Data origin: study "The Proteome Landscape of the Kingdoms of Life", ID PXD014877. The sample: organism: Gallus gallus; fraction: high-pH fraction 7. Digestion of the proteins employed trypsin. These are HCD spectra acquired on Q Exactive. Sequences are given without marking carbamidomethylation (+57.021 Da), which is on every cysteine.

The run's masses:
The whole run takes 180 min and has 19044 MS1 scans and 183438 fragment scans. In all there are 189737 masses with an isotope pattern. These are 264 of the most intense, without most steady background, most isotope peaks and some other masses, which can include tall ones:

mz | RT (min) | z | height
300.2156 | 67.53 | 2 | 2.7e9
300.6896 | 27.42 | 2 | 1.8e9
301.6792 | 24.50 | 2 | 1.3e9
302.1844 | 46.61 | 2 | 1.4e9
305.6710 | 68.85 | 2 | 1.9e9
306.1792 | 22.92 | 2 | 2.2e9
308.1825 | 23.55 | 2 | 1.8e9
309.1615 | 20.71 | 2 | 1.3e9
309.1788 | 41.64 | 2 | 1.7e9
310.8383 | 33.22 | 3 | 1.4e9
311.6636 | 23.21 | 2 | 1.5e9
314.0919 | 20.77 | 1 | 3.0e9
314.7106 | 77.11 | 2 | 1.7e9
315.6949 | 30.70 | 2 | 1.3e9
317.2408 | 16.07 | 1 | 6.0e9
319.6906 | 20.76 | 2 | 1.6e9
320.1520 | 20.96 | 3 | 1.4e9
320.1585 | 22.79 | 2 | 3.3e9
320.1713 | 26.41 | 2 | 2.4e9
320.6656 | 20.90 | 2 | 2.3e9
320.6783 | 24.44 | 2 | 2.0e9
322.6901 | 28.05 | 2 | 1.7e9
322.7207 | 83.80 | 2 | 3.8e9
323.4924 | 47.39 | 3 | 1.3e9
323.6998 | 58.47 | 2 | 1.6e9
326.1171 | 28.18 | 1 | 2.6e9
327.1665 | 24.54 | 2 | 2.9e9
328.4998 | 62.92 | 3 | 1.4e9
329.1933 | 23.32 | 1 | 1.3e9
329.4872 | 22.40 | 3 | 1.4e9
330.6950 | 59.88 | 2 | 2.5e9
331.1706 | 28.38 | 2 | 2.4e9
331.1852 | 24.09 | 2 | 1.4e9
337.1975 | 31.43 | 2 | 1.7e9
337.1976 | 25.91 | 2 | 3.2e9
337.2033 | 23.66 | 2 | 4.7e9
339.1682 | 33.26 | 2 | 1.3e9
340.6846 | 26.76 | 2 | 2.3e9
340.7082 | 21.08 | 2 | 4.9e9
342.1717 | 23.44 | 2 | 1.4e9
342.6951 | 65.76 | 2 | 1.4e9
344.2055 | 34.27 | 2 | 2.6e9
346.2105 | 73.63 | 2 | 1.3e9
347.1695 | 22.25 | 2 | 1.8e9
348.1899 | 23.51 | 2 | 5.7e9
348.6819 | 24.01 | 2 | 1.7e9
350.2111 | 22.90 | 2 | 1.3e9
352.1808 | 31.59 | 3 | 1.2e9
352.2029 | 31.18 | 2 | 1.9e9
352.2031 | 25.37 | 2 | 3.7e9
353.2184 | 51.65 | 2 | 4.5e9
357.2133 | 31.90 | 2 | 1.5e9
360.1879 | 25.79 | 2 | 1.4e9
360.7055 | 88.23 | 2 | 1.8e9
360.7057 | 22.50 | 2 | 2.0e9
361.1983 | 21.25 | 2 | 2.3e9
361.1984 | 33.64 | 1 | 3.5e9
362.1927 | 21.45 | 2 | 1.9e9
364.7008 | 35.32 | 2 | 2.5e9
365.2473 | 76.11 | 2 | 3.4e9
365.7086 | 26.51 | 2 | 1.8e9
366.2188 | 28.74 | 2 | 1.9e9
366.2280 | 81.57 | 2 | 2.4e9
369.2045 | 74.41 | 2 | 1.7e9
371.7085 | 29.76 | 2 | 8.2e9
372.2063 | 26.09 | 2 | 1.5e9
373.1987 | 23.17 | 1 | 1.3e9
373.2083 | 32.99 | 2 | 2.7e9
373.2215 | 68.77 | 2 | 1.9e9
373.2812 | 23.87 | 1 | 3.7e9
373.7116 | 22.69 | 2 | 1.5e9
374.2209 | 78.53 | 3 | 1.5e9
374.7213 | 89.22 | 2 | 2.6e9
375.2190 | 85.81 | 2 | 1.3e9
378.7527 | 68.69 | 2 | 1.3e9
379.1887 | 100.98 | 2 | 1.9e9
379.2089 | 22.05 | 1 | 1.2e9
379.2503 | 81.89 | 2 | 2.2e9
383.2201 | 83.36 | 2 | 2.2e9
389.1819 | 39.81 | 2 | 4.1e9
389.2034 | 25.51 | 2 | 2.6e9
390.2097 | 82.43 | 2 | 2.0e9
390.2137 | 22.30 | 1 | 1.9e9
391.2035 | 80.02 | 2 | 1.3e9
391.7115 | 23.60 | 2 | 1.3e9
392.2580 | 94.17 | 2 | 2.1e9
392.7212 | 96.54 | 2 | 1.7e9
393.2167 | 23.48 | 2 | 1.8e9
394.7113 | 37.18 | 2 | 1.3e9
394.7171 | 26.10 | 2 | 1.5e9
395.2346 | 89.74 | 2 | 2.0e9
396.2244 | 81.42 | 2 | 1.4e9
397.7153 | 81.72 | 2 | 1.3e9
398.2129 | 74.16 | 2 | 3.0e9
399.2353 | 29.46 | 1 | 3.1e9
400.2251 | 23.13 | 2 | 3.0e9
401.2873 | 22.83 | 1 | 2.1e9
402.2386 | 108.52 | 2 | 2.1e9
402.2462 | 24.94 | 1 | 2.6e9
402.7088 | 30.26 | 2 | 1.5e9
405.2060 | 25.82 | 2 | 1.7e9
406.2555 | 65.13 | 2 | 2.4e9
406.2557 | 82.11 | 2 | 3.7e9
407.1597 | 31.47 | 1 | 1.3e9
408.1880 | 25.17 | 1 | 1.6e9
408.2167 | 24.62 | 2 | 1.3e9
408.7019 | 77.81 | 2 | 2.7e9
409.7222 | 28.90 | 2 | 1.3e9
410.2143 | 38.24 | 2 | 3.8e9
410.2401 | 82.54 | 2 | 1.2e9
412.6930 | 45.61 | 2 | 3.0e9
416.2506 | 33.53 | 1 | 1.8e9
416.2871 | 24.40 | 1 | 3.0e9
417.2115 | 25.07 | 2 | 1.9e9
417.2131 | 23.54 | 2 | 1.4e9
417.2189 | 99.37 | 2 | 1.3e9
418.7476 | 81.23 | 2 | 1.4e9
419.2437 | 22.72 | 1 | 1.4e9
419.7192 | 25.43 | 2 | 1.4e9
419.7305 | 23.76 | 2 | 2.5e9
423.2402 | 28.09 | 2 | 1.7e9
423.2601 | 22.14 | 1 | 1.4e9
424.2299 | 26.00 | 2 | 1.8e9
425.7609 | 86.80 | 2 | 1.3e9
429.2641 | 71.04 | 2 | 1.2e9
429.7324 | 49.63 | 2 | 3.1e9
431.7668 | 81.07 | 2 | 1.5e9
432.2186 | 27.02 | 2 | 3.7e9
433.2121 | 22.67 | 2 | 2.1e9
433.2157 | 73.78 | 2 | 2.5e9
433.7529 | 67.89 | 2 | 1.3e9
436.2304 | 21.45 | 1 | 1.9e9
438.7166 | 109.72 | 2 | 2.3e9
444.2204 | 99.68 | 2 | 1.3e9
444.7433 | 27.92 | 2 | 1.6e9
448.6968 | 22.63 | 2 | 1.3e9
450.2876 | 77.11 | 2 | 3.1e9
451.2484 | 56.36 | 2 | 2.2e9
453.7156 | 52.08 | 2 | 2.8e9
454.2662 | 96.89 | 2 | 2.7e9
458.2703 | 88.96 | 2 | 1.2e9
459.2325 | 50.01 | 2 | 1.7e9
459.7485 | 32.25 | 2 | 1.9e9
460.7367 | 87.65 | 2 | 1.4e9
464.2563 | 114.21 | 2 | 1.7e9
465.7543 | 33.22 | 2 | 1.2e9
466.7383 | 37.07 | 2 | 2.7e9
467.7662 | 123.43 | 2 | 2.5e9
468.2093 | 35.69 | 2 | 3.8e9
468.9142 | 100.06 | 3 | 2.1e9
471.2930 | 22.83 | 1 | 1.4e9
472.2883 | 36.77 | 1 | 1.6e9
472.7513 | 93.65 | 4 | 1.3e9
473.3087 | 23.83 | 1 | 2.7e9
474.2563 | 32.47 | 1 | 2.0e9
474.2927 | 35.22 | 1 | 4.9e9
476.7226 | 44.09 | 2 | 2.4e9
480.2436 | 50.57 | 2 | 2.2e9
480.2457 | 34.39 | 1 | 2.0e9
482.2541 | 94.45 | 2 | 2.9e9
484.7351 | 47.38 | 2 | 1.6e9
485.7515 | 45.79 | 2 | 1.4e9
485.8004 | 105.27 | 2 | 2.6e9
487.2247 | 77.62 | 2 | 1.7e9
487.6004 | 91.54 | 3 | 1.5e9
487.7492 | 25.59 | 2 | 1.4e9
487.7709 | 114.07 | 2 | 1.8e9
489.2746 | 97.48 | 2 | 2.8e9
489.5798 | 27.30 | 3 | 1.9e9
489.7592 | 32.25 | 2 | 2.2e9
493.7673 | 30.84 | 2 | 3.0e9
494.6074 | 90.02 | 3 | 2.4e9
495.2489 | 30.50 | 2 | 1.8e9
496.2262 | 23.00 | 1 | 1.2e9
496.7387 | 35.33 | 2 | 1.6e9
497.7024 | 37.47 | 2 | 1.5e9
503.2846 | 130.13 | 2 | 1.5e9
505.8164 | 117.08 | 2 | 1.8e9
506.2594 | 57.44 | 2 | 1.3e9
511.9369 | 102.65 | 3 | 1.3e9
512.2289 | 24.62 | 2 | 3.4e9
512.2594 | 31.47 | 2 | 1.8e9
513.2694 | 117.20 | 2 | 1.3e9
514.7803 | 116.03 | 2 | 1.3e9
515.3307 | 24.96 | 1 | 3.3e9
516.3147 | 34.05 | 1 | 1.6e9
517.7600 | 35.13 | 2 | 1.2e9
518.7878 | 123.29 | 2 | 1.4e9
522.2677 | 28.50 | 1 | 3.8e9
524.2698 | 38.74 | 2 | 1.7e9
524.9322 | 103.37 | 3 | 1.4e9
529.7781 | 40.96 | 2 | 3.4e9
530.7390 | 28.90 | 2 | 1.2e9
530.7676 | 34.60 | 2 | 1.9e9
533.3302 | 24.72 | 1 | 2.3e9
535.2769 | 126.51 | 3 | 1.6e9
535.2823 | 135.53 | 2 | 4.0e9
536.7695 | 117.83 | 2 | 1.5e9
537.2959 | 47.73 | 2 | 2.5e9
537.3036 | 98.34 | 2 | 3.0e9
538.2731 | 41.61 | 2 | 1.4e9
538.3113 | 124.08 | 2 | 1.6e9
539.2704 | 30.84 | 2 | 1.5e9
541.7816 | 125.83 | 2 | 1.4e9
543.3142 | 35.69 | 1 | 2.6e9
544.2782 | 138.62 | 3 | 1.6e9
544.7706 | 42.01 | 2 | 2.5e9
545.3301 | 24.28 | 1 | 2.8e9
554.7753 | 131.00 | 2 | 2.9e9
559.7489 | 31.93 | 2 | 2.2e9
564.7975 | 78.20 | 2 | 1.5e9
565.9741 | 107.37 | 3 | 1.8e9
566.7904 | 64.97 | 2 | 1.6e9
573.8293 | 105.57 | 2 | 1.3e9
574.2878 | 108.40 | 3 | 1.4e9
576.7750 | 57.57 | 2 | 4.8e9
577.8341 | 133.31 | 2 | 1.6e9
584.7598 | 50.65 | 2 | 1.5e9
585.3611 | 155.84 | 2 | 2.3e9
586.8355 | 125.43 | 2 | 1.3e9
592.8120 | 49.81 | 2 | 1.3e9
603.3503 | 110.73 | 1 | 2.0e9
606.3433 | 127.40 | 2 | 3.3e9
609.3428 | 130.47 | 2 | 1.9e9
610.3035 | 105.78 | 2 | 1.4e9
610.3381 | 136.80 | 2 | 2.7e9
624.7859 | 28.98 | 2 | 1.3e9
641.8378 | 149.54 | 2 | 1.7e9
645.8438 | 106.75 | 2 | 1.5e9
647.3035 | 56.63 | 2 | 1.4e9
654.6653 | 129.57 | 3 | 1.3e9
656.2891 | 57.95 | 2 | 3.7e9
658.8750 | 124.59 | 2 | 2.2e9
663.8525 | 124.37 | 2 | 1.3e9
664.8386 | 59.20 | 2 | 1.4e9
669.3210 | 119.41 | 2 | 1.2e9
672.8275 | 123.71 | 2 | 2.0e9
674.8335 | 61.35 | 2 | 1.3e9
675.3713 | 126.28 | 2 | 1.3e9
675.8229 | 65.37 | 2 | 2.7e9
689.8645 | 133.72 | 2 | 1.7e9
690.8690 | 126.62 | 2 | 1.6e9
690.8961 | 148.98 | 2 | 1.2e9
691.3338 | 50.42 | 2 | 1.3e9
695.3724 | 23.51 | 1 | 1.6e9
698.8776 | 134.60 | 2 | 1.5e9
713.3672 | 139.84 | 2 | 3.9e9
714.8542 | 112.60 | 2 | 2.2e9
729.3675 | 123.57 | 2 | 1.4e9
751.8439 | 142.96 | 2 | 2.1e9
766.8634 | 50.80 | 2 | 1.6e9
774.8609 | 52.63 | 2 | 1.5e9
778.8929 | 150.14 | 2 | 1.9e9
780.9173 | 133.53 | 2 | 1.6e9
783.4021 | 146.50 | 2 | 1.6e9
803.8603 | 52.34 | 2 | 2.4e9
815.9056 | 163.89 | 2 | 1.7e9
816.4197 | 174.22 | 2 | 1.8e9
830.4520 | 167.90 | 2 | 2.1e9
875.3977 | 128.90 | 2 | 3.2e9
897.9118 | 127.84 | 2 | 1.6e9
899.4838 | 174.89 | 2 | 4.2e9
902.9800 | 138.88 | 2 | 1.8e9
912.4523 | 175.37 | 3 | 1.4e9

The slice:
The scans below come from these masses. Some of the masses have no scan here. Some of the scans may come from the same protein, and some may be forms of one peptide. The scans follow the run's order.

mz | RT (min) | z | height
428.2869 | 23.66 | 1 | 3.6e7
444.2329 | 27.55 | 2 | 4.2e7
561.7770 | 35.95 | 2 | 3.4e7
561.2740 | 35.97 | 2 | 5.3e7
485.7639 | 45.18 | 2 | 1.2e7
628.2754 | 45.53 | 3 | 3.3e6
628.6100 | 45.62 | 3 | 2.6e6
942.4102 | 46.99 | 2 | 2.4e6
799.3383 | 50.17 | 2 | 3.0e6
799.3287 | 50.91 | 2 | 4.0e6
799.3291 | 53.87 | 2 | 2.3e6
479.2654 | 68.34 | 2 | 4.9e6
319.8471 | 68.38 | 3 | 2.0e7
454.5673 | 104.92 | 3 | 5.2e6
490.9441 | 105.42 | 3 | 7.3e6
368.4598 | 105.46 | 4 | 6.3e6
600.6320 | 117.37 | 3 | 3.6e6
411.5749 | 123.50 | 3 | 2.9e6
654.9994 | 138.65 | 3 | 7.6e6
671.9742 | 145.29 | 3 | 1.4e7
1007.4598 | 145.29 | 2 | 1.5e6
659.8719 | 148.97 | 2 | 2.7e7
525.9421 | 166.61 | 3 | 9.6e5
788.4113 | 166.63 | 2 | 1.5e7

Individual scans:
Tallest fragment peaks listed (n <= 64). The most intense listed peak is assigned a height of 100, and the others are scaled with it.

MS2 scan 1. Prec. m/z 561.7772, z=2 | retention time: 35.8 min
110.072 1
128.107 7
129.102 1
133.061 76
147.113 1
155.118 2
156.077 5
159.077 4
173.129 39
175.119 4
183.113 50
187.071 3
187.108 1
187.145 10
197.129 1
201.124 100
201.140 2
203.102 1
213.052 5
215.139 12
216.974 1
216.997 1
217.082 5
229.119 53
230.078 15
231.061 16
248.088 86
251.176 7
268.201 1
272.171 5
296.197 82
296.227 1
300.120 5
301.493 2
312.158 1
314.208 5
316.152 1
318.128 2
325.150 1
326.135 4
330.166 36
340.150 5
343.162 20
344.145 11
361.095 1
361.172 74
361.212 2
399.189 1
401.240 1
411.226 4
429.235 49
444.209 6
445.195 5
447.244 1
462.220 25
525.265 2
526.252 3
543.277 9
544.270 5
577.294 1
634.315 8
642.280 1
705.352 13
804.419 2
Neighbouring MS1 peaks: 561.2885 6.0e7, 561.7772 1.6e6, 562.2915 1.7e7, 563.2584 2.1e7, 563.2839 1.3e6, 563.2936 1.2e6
Top candidate: TDTVAGSTVDR picked at isotope +1
ID confidence: high, 85%
Source protein: Zinc finger ZZ-type and EF-hand domain containing 1 (ZZEF1, A0A8V1AB20)
Ions assigned: 175.119: y(1); 577.294: y(5); 634.315: y(6); 705.352: y(7); 804.419: y(8); 217.082: b(2); 318.128: b(3); 300.120: b(3)-H2O; 399.189: b(4)-H2O

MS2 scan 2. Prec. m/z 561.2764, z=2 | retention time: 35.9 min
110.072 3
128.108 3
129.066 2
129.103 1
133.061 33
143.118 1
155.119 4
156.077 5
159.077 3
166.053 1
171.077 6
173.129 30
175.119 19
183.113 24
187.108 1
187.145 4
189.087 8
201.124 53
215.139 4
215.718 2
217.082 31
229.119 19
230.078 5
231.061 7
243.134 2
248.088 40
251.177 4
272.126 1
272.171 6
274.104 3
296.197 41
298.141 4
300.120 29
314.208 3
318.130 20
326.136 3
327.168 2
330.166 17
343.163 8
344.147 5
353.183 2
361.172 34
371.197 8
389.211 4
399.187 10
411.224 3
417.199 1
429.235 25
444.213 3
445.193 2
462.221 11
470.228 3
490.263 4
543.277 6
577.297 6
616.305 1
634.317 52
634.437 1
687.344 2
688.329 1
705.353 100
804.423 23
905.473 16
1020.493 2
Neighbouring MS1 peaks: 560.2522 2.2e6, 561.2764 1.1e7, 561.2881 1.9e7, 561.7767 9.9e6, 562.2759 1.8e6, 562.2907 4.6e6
Top candidate: TDTVAGSTVDR
ID confidence: very high, 99%
Source protein: Zinc finger ZZ-type and EF-hand domain containing 1 (ZZEF1, A0A8V1AB20)
Ions assigned: 175.119: y(1); 389.211: y(3); 490.263: y(4); 577.297: y(5); 634.317: y(6); 705.353: y(7); 353.183: y(7)^2; 804.423: y(8); 905.473: y(9); 1020.493: y(10); 217.082: b(2); 318.130: b(3); 417.199: b(4); 616.305: y(6)-H2O; 687.344: y(7)-H2O; 688.329: y(7)-NH3; 300.120: b(3)-H2O; 399.187: b(4)-H2O; 470.228: b(5)-H2O; 189.087: a(2); 129.066: internal AG; 173.129: internal TV-CO; 183.113: internal TV-H2O; 201.124: internal TV

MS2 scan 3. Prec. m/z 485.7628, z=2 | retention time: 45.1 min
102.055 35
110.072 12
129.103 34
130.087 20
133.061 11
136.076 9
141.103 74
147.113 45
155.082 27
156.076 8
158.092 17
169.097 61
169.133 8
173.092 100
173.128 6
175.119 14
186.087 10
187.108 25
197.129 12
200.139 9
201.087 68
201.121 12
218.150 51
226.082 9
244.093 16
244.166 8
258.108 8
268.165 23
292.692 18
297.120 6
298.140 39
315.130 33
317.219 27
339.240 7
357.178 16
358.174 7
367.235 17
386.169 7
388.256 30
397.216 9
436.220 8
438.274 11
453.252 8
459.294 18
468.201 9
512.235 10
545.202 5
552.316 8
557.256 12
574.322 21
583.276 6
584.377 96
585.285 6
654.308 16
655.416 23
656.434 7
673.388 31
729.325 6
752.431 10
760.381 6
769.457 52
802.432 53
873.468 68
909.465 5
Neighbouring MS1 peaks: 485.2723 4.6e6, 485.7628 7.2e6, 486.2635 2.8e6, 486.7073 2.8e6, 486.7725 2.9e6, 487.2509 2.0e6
Top candidate: PAEVDAAVAK
ID confidence: very high, 99%
Source protein: Zinc finger ZZ-type and EF-hand domain containing 1 (ZZEF1, A0A8V1AB20)
Ions assigned: 147.113: y(1); 218.150: y(2); 317.219: y(3); 388.256: y(4); 459.294: y(5); 574.322: y(6); 673.388: y(7); 802.432: y(8); 873.468: y(9); 169.097: b(2); 298.140: b(3); 512.235: b(5); 583.276: b(6); 654.308: b(7); 129.103: y(1)-H2O; 130.087: y(1)-NH3; 200.139: y(2)-H2O; 201.121: y(2)-NH3; 141.103: a(2); 173.092: internal AE-CO; 201.087: internal AE; 258.108: internal DAA; 357.178: internal VDAA; 102.055: imm. E

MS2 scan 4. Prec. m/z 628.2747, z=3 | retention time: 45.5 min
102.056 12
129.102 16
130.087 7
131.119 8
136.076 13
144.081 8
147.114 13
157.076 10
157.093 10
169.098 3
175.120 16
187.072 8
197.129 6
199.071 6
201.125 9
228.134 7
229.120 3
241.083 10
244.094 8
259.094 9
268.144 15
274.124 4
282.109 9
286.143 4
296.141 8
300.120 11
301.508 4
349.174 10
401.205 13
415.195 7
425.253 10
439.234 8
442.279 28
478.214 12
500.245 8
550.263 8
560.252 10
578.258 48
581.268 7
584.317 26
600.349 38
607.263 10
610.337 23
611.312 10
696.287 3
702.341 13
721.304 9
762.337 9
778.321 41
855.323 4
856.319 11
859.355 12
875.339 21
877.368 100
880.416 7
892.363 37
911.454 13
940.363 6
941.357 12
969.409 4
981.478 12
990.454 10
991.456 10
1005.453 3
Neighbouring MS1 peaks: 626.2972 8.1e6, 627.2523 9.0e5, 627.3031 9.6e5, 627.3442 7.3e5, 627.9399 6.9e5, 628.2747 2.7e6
Top candidate: EREYPSDLNGNEESDK picked at isotope +1
ID confidence: very high, 99%
Source protein: Zinc finger ZZ-type and EF-hand domain containing 1 (ZZEF1, A0A8V1AB20)
Ions assigned: 147.114: y(1); 349.174: y(3); 478.214: y(4); 607.263: y(5); 721.304: y(6); 778.321: y(7); 892.363: y(8); 1005.453: y(9); 415.195: b(3); 578.258: b(4); 762.337: b(6); 877.368: b(7); 990.454: b(8); 581.268: b(10)^2; 129.102: y(1)-H2O; 130.087: y(1)-NH3; 875.339: y(8)-NH3; 268.144: b(2)-H2O; 560.252: b(4)-H2O; 859.355: b(7)-H2O; 102.056: a(1); 550.263: a(4); 201.125: internal DL-CO; 228.134: internal LN; 229.120: internal DL; 241.083: internal EE-H2O; 244.094: internal NE; 259.094: internal EE; 282.109: internal PSD-H2O; 300.120: internal PSD; 136.076: imm. Y; 991.456: b(8) M+1

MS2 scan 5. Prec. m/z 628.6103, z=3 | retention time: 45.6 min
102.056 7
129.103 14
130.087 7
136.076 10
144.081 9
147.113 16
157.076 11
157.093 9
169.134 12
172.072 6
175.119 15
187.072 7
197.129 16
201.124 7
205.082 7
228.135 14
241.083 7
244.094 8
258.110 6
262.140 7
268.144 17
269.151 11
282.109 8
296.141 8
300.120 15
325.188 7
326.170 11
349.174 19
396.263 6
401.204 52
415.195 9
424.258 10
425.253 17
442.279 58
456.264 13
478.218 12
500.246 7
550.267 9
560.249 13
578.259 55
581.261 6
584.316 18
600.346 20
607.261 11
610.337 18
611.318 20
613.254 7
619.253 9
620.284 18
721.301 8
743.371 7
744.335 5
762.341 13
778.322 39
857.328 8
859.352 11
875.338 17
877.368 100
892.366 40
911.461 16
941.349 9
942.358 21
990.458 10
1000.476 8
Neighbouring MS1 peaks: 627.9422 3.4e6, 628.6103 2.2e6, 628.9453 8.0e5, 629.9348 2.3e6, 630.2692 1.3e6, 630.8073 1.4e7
Top candidate: EREYPSDLNGNEESDK picked at isotope +2
ID confidence: very high, 99%
Source protein: Zinc finger ZZ-type and EF-hand domain containing 1 (ZZEF1, A0A8V1AB20)
Ions assigned: 147.113: y(1); 262.140: y(2); 349.174: y(3); 478.218: y(4); 607.261: y(5); 721.301: y(6); 778.322: y(7); 892.366: y(8); 415.195: b(3); 578.259: b(4); 762.341: b(6); 877.368: b(7); 990.458: b(8); 581.261: b(10)^2; 129.103: y(1)-H2O; 130.087: y(1)-NH3; 875.338: y(8)-NH3; 268.144: b(2)-H2O; 560.249: b(4)-H2O; 744.335: b(6)-H2O; 859.352: b(7)-H2O; 102.056: a(1); 550.267: a(4); 172.072: internal NG; 228.135: internal LN; 244.094: internal NE; 282.109: internal PSD-H2O; 300.120: internal PSD; 136.076: imm. Y

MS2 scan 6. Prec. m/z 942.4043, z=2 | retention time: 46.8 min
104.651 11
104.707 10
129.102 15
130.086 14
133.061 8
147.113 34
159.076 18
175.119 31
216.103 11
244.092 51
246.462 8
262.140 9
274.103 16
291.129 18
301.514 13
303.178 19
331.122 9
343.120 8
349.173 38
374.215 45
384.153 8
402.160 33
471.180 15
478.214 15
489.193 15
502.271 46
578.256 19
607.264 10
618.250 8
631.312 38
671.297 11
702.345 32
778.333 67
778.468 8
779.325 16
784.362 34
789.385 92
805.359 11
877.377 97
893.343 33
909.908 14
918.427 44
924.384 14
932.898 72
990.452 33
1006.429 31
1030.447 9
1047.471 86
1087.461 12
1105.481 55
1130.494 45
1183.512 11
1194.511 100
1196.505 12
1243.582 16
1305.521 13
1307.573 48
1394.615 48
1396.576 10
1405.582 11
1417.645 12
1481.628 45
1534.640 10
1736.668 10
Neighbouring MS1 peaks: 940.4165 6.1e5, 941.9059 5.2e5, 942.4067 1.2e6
Top candidate: EREYPSDLN(+0.98)GNEESDK picked at isotope +1
ID confidence: high, 90%
Source protein: Zinc finger ZZ-type and EF-hand domain containing 1 (ZZEF1, A0A8V1AB20)
Ions assigned: 147.113: y(1); 262.140: y(2); 349.173: y(3); 478.214: y(4); 607.264: y(5); 778.333: y(7); 893.343: y(8); 1006.429: y(9); 1305.521: y(12); 578.256: b(4); 877.377: b(7); 990.452: b(8); 1105.481: b(9); 1405.582: b(12); 1534.640: b(13); 1736.668: b(15); 129.102: y(1)-H2O; 130.086: y(1)-NH3; 1087.461: b(9)-H2O; 932.898: p-H2O^2

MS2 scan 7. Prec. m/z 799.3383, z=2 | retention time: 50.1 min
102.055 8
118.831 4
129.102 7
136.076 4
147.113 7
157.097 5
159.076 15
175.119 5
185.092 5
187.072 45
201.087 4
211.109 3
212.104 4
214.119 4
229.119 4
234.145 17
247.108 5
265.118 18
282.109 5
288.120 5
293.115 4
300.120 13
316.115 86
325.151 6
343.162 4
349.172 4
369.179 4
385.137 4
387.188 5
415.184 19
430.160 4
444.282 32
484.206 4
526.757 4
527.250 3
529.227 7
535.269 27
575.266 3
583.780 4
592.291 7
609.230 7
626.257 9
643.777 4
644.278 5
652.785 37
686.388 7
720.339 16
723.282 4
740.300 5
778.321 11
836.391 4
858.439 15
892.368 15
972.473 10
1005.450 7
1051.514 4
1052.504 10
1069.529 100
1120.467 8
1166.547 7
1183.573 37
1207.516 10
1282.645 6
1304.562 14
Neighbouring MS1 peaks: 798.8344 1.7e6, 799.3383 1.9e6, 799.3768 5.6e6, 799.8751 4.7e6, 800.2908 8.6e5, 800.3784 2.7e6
Top candidate: EYPSDLNGNEESDK picked at isotope +1
ID confidence: very high, 98%
Source protein: Zinc finger ZZ-type and EF-hand domain containing 1 (ZZEF1, A0A8V1AB20)
Ions assigned: 147.113: y(1); 349.172: y(3); 778.321: y(7); 892.368: y(8); 1005.450: y(9); 1120.467: y(10); 1207.516: y(11); 1304.562: y(12); 652.785: y(12)^2; 293.115: b(2); 129.102: y(1)-H2O; 643.777: y(12)-H2O^2; 102.055: a(1); 265.118: a(2); 282.109: internal PSD-H2O; 300.120: internal PSD; 343.162: internal DLN; 430.160: internal GNEE; 527.250: internal PSDLN; 136.076: imm. Y; 644.278: y(12)-H2O^2 M+1

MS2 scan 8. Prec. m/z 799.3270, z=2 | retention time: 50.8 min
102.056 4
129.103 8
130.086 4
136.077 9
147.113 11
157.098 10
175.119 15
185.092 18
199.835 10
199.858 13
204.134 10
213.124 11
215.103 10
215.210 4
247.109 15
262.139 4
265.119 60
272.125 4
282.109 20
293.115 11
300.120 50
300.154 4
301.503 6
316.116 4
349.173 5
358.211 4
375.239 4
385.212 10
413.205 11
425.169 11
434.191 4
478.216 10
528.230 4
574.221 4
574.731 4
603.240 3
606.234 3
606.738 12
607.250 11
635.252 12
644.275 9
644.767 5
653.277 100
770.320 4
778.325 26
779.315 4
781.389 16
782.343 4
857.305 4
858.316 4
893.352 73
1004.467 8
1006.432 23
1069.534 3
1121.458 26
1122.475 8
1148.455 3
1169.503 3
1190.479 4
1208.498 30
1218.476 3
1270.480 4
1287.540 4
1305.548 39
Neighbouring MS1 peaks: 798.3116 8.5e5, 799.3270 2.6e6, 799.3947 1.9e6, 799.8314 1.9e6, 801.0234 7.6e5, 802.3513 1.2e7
Top candidate: EYPSDLN(+0.98)GNEESDK
ID confidence: very high, 98%
Source protein: Zinc finger ZZ-type and EF-hand domain containing 1 (ZZEF1, A0A8V1AB20)
Ions assigned: 147.113: y(1); 262.139: y(2); 349.173: y(3); 478.216: y(4); 778.325: y(7); 893.352: y(8); 1006.432: y(9); 1121.458: y(10); 1208.498: y(11); 1305.548: y(12); 653.277: y(12)^2; 293.115: b(2); 129.103: y(1)-H2O; 130.086: y(1)-NH3; 1190.479: y(11)-H2O; 1287.540: y(12)-H2O; 644.275: y(12)-H2O^2; 644.767: y(12)-NH3^2; 574.221: b(5)-H2O; 102.056: a(1); 265.119: a(2); 157.098: internal PS-CO; 185.092: internal PS; 282.109: internal PSD-H2O; 300.120: internal PSD; 413.205: internal PSDL; 528.230: internal PSDLN(+0.98); 136.077: imm. Y

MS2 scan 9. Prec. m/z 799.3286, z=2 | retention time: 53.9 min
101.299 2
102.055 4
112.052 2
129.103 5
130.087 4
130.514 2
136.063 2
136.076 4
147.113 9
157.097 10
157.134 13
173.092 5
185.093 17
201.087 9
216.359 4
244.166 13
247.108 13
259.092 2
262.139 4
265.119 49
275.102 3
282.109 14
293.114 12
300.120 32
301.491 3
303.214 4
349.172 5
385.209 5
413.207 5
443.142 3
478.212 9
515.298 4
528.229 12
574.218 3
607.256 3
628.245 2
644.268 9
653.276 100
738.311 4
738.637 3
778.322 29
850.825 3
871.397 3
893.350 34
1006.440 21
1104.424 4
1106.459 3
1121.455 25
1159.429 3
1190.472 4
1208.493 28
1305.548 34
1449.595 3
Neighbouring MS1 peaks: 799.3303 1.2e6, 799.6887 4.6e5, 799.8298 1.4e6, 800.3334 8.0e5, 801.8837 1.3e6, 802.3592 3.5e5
The same precursor as scan 8, but 3 min later. Shared peaks include scan 8's y(4), y(7), y(8), y(9), y(10), y(11), y(12) and y(12)^2.
Top candidate: EYPSDLN(+0.98)GNEESDK
ID confidence: very high, 99%
Source protein: Zinc finger ZZ-type and EF-hand domain containing 1 (ZZEF1, A0A8V1AB20)
Ions assigned: 147.113: y(1); 262.139: y(2); 349.172: y(3); 478.212: y(4); 607.256: y(5); 778.322: y(7); 893.350: y(8); 1006.440: y(9); 1121.455: y(10); 1208.493: y(11); 1305.548: y(12); 653.276: y(12)^2; 293.114: b(2); 129.103: y(1)-H2O; 130.087: y(1)-NH3; 1190.472: y(11)-H2O; 644.268: y(12)-H2O^2; 275.102: b(2)-H2O; 574.218: b(5)-H2O; 102.055: a(1); 265.119: a(2); 157.097: internal PS-CO; 185.093: internal PS; 259.092: internal EE; 282.109: internal PSD-H2O; 300.120: internal PSD; 413.207: internal PSDL; 528.229: internal PSDLN(+0.98); 136.076: imm. Y

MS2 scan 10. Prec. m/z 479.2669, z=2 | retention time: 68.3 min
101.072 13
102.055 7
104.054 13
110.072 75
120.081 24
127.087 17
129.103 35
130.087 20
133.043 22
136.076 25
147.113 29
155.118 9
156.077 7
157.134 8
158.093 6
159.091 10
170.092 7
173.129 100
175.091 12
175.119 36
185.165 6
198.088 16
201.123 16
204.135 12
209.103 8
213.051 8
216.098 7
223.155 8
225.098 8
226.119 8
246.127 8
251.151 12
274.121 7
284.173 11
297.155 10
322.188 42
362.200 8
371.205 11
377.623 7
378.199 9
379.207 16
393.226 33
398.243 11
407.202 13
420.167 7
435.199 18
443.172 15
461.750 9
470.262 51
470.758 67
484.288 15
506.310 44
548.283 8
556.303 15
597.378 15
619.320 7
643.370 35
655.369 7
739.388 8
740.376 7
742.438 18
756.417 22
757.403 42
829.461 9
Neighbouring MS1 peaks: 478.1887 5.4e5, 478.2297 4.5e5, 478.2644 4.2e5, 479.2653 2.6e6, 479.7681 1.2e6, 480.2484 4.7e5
Top candidate: QSVHLAFR
ID confidence: very high, 99%
Source protein: Zinc finger ZZ-type and EF-hand domain containing 1 (ZZEF1, A0A8V1AB20)
Ions assigned: 175.119: y(1); 322.188: y(2); 393.226: y(3); 506.310: y(4); 643.370: y(5); 742.438: y(6); 216.098: b(2); 158.093: y(1)-NH3; 198.088: b(2)-H2O; 297.155: b(3)-H2O; 435.199: b(4)-NH3; 548.283: b(5)-NH3; 619.320: b(6)-NH3; 101.072: a(1); 470.262: p-H2O^2; 470.758: p-NH3^2; 223.155: internal HL-CO; 251.151: internal HL; 110.072: imm. H; 120.081: imm. F

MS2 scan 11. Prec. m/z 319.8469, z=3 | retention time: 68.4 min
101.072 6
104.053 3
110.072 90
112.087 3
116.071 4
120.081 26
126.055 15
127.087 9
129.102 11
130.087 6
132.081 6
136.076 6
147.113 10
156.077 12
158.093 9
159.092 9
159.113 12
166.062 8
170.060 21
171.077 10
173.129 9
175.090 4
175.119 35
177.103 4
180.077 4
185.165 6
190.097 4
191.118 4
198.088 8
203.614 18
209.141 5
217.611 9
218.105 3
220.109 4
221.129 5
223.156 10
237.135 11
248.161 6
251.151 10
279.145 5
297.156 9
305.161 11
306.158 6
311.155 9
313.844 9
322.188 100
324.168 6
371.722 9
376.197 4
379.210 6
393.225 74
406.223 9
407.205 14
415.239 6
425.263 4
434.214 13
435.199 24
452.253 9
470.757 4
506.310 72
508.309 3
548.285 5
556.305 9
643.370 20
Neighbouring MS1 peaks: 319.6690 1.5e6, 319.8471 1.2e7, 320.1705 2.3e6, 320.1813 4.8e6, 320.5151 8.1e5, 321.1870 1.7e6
Same neutral mass as scan 10, at another charge and at about the same time. The peaks in common include scan 10's y(1), y(2), y(3), y(4) and y(5).
Top candidate: QSVHLAFR
ID confidence: very high, 99%
Source protein: Zinc finger ZZ-type and EF-hand domain containing 1 (ZZEF1, A0A8V1AB20)
Ions assigned: 175.119: y(1); 322.188: y(2); 393.225: y(3); 506.310: y(4); 643.370: y(5); 371.722: y(6)^2; 415.239: y(7)^2; 158.093: y(1)-NH3; 305.161: y(2)-NH3; 376.197: y(3)-NH3; 198.088: b(2)-H2O; 297.156: b(3)-H2O; 434.214: b(4)-H2O; 435.199: b(4)-NH3; 217.611: b(4)-H2O^2; 218.105: b(4)-NH3^2; 548.285: b(5)-NH3; 101.072: a(1); 313.844: p-H2O^3; 209.141: internal VH-CO; 223.156: internal HL-CO; 237.135: internal VH; 251.151: internal HL; 306.158: internal SVH-H2O; 324.168: internal SVH; 110.072: imm. H; 112.087: imm. R-NH3; 120.081: imm. F

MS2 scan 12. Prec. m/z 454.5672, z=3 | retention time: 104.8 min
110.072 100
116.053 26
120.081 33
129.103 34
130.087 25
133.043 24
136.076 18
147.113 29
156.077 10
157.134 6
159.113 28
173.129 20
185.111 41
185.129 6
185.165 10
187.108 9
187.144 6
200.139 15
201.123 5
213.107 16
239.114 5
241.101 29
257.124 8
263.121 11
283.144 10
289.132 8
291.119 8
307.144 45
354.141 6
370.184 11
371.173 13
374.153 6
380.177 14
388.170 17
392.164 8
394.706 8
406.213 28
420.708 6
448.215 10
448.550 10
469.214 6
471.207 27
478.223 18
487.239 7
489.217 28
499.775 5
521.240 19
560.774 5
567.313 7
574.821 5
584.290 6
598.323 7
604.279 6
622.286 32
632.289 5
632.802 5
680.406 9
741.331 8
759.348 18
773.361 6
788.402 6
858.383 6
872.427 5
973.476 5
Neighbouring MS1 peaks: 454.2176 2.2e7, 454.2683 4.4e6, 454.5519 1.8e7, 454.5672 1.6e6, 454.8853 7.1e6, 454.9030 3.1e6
Top candidate: SVIAAFTDHCIK
ID confidence: low, 45%
Source protein: Zinc finger ZZ-type and EF-hand domain containing 1 (ZZEF1, A0A8V1AB20), if the peptide is right
Ions assigned: 147.113: y(1); 773.361: y(6); 187.108: b(2); 129.103: y(1)-H2O; 130.087: y(1)-NH3; 487.239: y(8)-H2O^2; 159.113: a(2); 354.141: internal TDH; 110.072: imm. H; 120.081: imm. F; 133.043: imm. C(cam)

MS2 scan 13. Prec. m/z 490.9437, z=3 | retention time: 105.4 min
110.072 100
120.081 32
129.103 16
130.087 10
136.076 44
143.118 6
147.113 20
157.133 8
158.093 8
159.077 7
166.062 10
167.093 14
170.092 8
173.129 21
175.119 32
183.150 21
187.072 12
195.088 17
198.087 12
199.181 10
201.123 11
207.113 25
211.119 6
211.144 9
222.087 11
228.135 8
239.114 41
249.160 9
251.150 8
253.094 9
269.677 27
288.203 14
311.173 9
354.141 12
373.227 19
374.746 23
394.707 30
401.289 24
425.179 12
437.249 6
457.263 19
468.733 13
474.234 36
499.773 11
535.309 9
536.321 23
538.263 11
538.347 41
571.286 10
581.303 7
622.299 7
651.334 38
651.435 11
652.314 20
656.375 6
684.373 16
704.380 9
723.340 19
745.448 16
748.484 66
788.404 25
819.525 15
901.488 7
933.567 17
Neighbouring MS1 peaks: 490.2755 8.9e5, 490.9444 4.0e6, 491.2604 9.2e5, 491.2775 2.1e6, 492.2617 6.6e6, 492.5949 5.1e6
Top candidate: THDALNAPLHILR
ID confidence: very high, 99%
Source protein: Zinc finger ZZ-type and EF-hand domain containing 1 (ZZEF1, A0A8V1AB20)
Ions assigned: 175.119: y(1); 288.203: y(2); 401.289: y(3); 538.347: y(4); 269.677: y(4)^2; 651.435: y(5); 748.484: y(6); 374.746: y(6)^2; 819.525: y(7); 933.567: y(8); 457.263: y(12)^3; 239.114: b(2); 354.141: b(3); 425.179: b(4); 538.263: b(5); 652.314: b(6); 723.340: b(7); 158.093: y(1)-NH3; 211.119: a(2); 159.077: internal DA-CO; 183.150: internal PL-CO; 187.072: internal DA; 211.144: internal PL; 228.135: internal LN; 251.150: internal LH; 253.094: internal HD; 110.072: imm. H

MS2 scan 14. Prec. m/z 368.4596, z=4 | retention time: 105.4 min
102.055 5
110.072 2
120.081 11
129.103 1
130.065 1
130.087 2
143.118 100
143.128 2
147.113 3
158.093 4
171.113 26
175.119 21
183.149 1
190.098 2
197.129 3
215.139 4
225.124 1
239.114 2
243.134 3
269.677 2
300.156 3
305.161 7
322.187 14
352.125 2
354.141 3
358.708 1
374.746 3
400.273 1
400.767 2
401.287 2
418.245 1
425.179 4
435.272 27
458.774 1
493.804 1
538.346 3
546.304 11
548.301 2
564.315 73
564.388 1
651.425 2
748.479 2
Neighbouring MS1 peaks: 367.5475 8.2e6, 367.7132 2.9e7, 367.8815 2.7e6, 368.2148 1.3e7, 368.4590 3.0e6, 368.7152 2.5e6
Same neutral mass as scan 13, in a different charge state and at about the same time. The peaks in common include that scan's b(4), y(1), y(3), y(4), y(4)^2, y(5), y(6) and y(6)^2.
Top candidate: THDALNAPLHILR
ID confidence: high, 90%
Source protein: Zinc finger ZZ-type and EF-hand domain containing 1 (ZZEF1, A0A8V1AB20)
Ions assigned: 175.119: y(1); 401.287: y(3); 538.346: y(4); 269.677: y(4)^2; 651.425: y(5); 748.479: y(6); 374.746: y(6)^2; 239.114: b(2); 354.141: b(3); 425.179: b(4); 158.093: y(1)-NH3; 458.774: y(8)-NH3^2; 110.072: imm. H

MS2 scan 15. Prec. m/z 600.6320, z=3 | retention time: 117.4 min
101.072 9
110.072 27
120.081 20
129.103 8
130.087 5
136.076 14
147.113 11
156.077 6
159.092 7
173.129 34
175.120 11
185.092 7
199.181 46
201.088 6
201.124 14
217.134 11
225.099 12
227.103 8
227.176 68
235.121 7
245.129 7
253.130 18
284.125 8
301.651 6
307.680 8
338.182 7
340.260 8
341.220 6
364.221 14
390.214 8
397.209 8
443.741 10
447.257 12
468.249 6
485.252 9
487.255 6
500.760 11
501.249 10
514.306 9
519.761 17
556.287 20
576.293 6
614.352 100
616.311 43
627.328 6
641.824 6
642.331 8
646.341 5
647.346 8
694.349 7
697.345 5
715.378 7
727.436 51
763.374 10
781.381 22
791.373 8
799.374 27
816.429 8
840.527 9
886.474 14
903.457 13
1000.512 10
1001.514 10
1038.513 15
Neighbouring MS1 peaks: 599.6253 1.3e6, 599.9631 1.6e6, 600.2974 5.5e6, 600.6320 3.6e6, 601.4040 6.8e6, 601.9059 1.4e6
Top candidate: HSLFAAGDPSTVPEGWK picked at isotope +1
ID confidence: very high, 99%
Source protein: Zinc finger ZZ-type and EF-hand domain containing 1 (ZZEF1, A0A8V1AB20)
Ions assigned: 147.113: y(1); 390.214: y(3); 616.311: y(5); 715.378: y(6); 816.429: y(7); 903.457: y(8); 1000.512: y(9); 500.760: y(9)^2; 225.099: b(2); 338.182: b(3); 485.252: b(4); 556.287: b(5); 627.328: b(6); 799.374: b(8); 129.103: y(1)-H2O; 130.087: y(1)-NH3; 501.249: y(4)-H2O; 284.125: internal PEG; 110.072: imm. H; 120.081: imm. F; 159.092: imm. W; 1001.514: y(9) M+1

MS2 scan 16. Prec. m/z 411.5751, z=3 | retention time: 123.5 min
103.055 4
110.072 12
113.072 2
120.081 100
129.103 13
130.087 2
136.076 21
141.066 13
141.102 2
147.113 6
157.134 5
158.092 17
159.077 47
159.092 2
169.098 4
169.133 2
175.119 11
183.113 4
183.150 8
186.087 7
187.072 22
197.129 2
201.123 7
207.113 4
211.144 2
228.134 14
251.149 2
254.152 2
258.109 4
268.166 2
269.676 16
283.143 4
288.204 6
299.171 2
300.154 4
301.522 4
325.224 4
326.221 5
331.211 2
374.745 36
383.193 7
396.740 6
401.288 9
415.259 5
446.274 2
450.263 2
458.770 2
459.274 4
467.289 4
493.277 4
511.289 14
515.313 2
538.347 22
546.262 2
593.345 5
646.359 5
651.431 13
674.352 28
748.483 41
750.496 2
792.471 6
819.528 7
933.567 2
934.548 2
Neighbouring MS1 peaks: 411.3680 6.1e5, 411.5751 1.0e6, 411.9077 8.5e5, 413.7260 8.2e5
Relative to scan 13, the neutral mass is about 238.11 Da lighter. The peaks in common include that scan's y(3), y(4), y(4)^2, y(5), y(6), y(6)^2, y(7) and y(8). Moved by the same mass: scan 13's b(4) to 187.072 (b(2) here), b(5) to 300.154 (b(3) here).
Top candidate: DALNAPLHILR
ID confidence: very high, 99%
Source protein: Zinc finger ZZ-type and EF-hand domain containing 1 (ZZEF1, A0A8V1AB20)
Ions assigned: 175.119: y(1); 288.204: y(2); 401.288: y(3); 538.347: y(4); 269.676: y(4)^2; 651.431: y(5); 326.221: y(5)^2; 748.483: y(6); 374.745: y(6)^2; 819.528: y(7); 933.567: y(8); 467.289: y(8)^2; 187.072: b(2); 300.154: b(3); 158.092: y(1)-NH3; 458.770: y(8)-NH3^2; 515.313: y(9)-NH3^2; 159.077: a(2); 141.102: internal AP-CO; 169.098: internal AP; 183.150: internal PL-CO; 186.087: internal NA; 211.144: internal PL; 228.134: internal LN; 251.149: internal LH; 283.143: internal NAP; 299.171: internal ALN; 110.072: imm. H

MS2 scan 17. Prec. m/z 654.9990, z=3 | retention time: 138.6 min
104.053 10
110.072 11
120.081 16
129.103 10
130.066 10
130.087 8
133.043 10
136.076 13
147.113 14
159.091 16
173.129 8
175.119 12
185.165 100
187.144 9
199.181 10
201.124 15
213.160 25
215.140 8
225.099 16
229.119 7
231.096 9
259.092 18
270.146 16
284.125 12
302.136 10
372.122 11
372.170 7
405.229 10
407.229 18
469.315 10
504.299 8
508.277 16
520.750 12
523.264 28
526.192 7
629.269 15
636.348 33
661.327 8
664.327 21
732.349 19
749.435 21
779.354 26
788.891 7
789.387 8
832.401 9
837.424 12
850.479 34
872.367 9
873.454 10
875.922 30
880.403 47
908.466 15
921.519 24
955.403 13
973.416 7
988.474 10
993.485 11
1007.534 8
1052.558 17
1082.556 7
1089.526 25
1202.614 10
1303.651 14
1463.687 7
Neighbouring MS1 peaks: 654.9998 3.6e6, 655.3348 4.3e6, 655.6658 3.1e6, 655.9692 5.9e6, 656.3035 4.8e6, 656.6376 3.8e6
Top candidate: VISSLCTITDHLDTPYK
ID confidence: very high, 99%
Source protein: Zinc finger ZZ-type and EF-hand domain containing 1 (ZZEF1, A0A8V1AB20)
Ions assigned: 147.113: y(1); 407.229: y(3); 508.277: y(4); 873.454: y(7); 988.474: y(8); 1089.526: y(9); 1202.614: y(10); 1303.651: y(11); 1463.687: y(12); 732.349: y(12)^2; 788.891: y(13)^2; 832.401: y(14)^2; 875.922: y(15)^2; 213.160: b(2); 129.103: y(1)-H2O; 130.087: y(1)-NH3; 185.165: a(2); 110.072: imm. H; 133.043: imm. C(cam); 136.076: imm. Y; 789.387: y(13)^2 M+1

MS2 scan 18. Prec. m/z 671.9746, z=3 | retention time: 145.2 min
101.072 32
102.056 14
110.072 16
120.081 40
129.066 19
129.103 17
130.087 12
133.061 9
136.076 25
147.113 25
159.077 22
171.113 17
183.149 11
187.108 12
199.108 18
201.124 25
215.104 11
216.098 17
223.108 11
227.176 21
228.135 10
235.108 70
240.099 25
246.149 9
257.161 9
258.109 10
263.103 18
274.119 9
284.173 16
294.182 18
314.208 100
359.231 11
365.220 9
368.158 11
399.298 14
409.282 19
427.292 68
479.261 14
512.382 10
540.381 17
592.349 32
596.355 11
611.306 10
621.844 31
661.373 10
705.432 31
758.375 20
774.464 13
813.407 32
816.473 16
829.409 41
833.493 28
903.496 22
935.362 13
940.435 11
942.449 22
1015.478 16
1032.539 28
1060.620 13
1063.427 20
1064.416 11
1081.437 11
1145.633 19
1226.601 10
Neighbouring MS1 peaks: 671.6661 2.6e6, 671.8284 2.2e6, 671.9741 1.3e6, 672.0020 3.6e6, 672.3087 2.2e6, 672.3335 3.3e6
Top candidate: DFTNYFGNLEGCGAALHK
ID confidence: high, 90%
Source protein: Zinc finger ZZ-type and EF-hand domain containing 1 (ZZEF1, A0A8V1AB20)
Ions assigned: 147.113: y(1); 284.173: y(2); 596.355: y(6); 813.407: y(8); 942.449: y(9); 1226.601: y(12); 263.103: b(2); 129.103: y(1)-H2O; 130.087: y(1)-NH3; 235.108: a(2); 102.056: imm. E; 110.072: imm. H; 120.081: imm. F; 136.076: imm. Y
Another precursor seems to contribute: EQQWHDEQVQILNAFK [z=3] - 258.109: b(2); 294.182: y(2); 365.220: y(3); 479.261: y(4); 592.349: y(5); 705.432: y(6); 833.493: y(7); 1060.620: y(9); 1081.437: b(8)

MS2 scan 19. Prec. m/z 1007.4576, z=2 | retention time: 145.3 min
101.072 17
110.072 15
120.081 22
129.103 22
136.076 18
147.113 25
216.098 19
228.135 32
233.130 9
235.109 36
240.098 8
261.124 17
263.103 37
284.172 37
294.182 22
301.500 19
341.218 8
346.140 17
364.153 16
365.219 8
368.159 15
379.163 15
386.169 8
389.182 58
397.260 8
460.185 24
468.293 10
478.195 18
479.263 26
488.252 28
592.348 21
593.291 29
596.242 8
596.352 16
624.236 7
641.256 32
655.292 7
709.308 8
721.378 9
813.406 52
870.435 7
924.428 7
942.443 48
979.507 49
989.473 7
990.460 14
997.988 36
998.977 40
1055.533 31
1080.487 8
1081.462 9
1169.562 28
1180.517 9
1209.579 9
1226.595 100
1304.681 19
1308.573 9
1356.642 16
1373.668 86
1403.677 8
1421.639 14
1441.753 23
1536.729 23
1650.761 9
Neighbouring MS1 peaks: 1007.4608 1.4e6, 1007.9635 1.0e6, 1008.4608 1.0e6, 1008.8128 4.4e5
The same neutral mass as scan 18, in a different charge state and at about the same time. Shared peaks include that scan's b(2), y(1), y(2), y(6), y(8), y(9) and y(12).
Top candidate: DFTNYFGNLEGCGAALHK
ID confidence: very high, 99%
Source protein: Zinc finger ZZ-type and EF-hand domain containing 1 (ZZEF1, A0A8V1AB20)
Ions assigned: 147.113: y(1); 284.172: y(2); 397.260: y(3); 468.293: y(4); 596.352: y(6); 813.406: y(8); 942.443: y(9); 1055.533: y(10); 1226.595: y(12); 1373.668: y(13); 1536.729: y(14); 1650.761: y(15); 263.103: b(2); 364.153: b(3); 478.195: b(4); 641.256: b(5); 129.103: y(1)-H2O; 1209.579: y(12)-NH3; 1356.642: y(13)-NH3; 346.140: b(3)-H2O; 460.185: b(4)-H2O; 624.236: b(5)-NH3; 235.109: a(2); 216.098: internal TN; 228.135: internal NL; 368.159: internal YFG; 379.163: internal TNY; 110.072: imm. H; 120.081: imm. F; 136.076: imm. Y

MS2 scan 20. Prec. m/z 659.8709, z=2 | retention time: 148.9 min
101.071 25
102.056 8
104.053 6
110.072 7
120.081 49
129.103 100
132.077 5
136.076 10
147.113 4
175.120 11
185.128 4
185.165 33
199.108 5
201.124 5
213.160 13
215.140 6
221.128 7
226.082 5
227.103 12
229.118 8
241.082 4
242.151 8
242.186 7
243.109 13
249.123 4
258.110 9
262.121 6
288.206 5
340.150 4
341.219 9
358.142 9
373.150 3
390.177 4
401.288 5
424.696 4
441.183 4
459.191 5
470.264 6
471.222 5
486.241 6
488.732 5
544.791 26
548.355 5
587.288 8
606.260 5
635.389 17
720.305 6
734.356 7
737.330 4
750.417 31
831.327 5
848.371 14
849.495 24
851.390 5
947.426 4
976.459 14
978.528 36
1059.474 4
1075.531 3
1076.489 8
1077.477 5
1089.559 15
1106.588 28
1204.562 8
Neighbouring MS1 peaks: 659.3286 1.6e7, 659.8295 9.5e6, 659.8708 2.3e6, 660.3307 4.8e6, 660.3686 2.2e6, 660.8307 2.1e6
Top candidate: VLQEVDSFLIR
ID confidence: very high, 99%
Source protein: Zinc finger ZZ-type and EF-hand domain containing 1 (ZZEF1, A0A8V1AB20)
Ions assigned: 175.120: y(1); 288.206: y(2); 401.288: y(3); 548.355: y(4); 635.389: y(5); 750.417: y(6); 978.528: y(8); 1106.588: y(9); 213.160: b(2); 341.219: b(3); 470.264: b(4); 1089.559: y(9)-NH3; 544.791: y(9)-H2O^2; 185.165: a(2); 201.124: internal EV-CO; 229.118: internal EV; 242.151: internal LQ; 258.110: internal QE; 101.071: imm. Q; 102.056: imm. E; 120.081: imm. F

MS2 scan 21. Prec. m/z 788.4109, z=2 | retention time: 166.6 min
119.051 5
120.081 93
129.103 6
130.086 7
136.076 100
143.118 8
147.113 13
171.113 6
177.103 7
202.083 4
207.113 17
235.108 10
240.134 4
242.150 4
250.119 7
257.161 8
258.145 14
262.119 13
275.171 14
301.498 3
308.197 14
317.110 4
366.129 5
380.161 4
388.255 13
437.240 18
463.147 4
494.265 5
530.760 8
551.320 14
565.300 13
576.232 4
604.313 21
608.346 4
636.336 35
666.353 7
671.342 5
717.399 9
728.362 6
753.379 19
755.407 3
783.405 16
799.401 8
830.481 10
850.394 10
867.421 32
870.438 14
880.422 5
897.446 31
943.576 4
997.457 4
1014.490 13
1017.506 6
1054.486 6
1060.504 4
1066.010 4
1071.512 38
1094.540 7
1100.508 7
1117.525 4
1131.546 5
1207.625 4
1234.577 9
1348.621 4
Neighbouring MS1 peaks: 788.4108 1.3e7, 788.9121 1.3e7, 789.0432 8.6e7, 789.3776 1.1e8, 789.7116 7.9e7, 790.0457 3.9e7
Top candidate: AVDTDMIILPCLSK
ID confidence: high, 85%
Source protein: Zinc finger ZZ-type and EF-hand domain containing 1 (ZZEF1, A0A8V1AB20)
Ions assigned: 147.113: y(1); 604.313: y(5); 717.399: y(6); 830.481: y(7); 943.576: y(8); 171.113: b(2); 129.103: y(1)-H2O; 130.086: y(1)-NH3; 143.118: a(2); 258.145: a(3)

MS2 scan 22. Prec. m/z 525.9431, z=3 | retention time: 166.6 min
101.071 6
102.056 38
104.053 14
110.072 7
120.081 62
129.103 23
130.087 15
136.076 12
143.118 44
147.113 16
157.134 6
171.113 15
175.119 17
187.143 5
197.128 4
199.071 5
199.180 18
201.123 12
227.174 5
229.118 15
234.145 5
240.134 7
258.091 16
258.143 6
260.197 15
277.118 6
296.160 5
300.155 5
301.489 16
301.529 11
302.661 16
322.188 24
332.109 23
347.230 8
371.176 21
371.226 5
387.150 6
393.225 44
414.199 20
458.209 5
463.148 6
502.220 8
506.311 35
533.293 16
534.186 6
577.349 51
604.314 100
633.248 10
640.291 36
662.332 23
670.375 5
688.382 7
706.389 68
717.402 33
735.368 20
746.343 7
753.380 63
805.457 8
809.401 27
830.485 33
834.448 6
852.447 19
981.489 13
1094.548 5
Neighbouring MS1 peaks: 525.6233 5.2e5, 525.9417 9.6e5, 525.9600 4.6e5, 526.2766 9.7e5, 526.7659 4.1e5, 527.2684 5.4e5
Same neutral mass as scan 21, at another charge and at about the same time. The peaks in common include that scan's b(2), y(1), y(5), y(6) and y(7).
Top candidate: AVDTDMIILPCLSK
ID confidence: very high, 99%
Source protein: Zinc finger ZZ-type and EF-hand domain containing 1 (ZZEF1, A0A8V1AB20)
Ions assigned: 147.113: y(1); 234.145: y(2); 347.230: y(3); 604.314: y(5); 302.661: y(5)^2; 717.402: y(6); 830.485: y(7); 171.113: b(2); 502.220: b(5); 746.343: b(7); 129.103: y(1)-H2O; 130.087: y(1)-NH3; 143.118: a(2); 258.143: a(3); 332.109: internal DTD; 371.176: internal LPC; 458.209: internal PCLS; 463.148: internal DTDM; 104.053: imm. M

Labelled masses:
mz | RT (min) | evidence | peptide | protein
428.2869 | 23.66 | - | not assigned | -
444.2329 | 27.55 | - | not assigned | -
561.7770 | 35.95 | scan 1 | TDTVAGSTVDR picked at isotope +1 | ZZEF1
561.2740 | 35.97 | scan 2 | TDTVAGSTVDR | ZZEF1
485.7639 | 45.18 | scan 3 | PAEVDAAVAK | ZZEF1
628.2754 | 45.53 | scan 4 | EREYPSDLNGNEESDK picked at isotope +1 | ZZEF1
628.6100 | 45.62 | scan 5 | EREYPSDLNGNEESDK picked at isotope +2 | ZZEF1
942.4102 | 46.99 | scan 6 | EREYPSDLN(+0.98)GNEESDK picked at isotope +1 | ZZEF1
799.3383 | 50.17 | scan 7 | EYPSDLNGNEESDK picked at isotope +1 | ZZEF1
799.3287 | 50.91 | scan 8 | EYPSDLN(+0.98)GNEESDK | ZZEF1
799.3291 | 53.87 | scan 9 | EYPSDLN(+0.98)GNEESDK | ZZEF1
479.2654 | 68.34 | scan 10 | QSVHLAFR | ZZEF1
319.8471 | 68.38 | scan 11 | QSVHLAFR | ZZEF1
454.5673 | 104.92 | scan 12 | SVIAAFTDHCIK (only a guess) | ZZEF1, if the peptide is right
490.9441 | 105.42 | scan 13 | THDALNAPLHILR | ZZEF1
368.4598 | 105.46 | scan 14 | THDALNAPLHILR | ZZEF1
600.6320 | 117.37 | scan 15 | HSLFAAGDPSTVPEGWK picked at isotope +1 | ZZEF1
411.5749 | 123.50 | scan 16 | DALNAPLHILR | ZZEF1
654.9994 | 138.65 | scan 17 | VISSLCTITDHLDTPYK | ZZEF1
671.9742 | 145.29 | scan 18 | DFTNYFGNLEGCGAALHK | ZZEF1
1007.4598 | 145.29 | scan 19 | DFTNYFGNLEGCGAALHK | ZZEF1
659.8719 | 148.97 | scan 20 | VLQEVDSFLIR | ZZEF1
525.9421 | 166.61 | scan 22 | AVDTDMIILPCLSK | ZZEF1
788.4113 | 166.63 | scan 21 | AVDTDMIILPCLSK | ZZEF1

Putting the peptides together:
- Scans 1, 2, 3, 4, 5, 6, 7, 8, 9, 10, 11, 13, 14, 15, 16, 17, 18, 19, 20, 21 and 22: 12 peptides of Zinc finger ZZ-type and EF-hand domain containing 1 (ZZEF1, A0A8V1AB20). These scans cover residues 227-242, 449-459, 486-502, 889-896, 1319-1329, 1635-1652, 2167-2176, 2182-2198, 2486-2498 and 2552-2565 of its 2974 residues. Scan 12 may belong here too.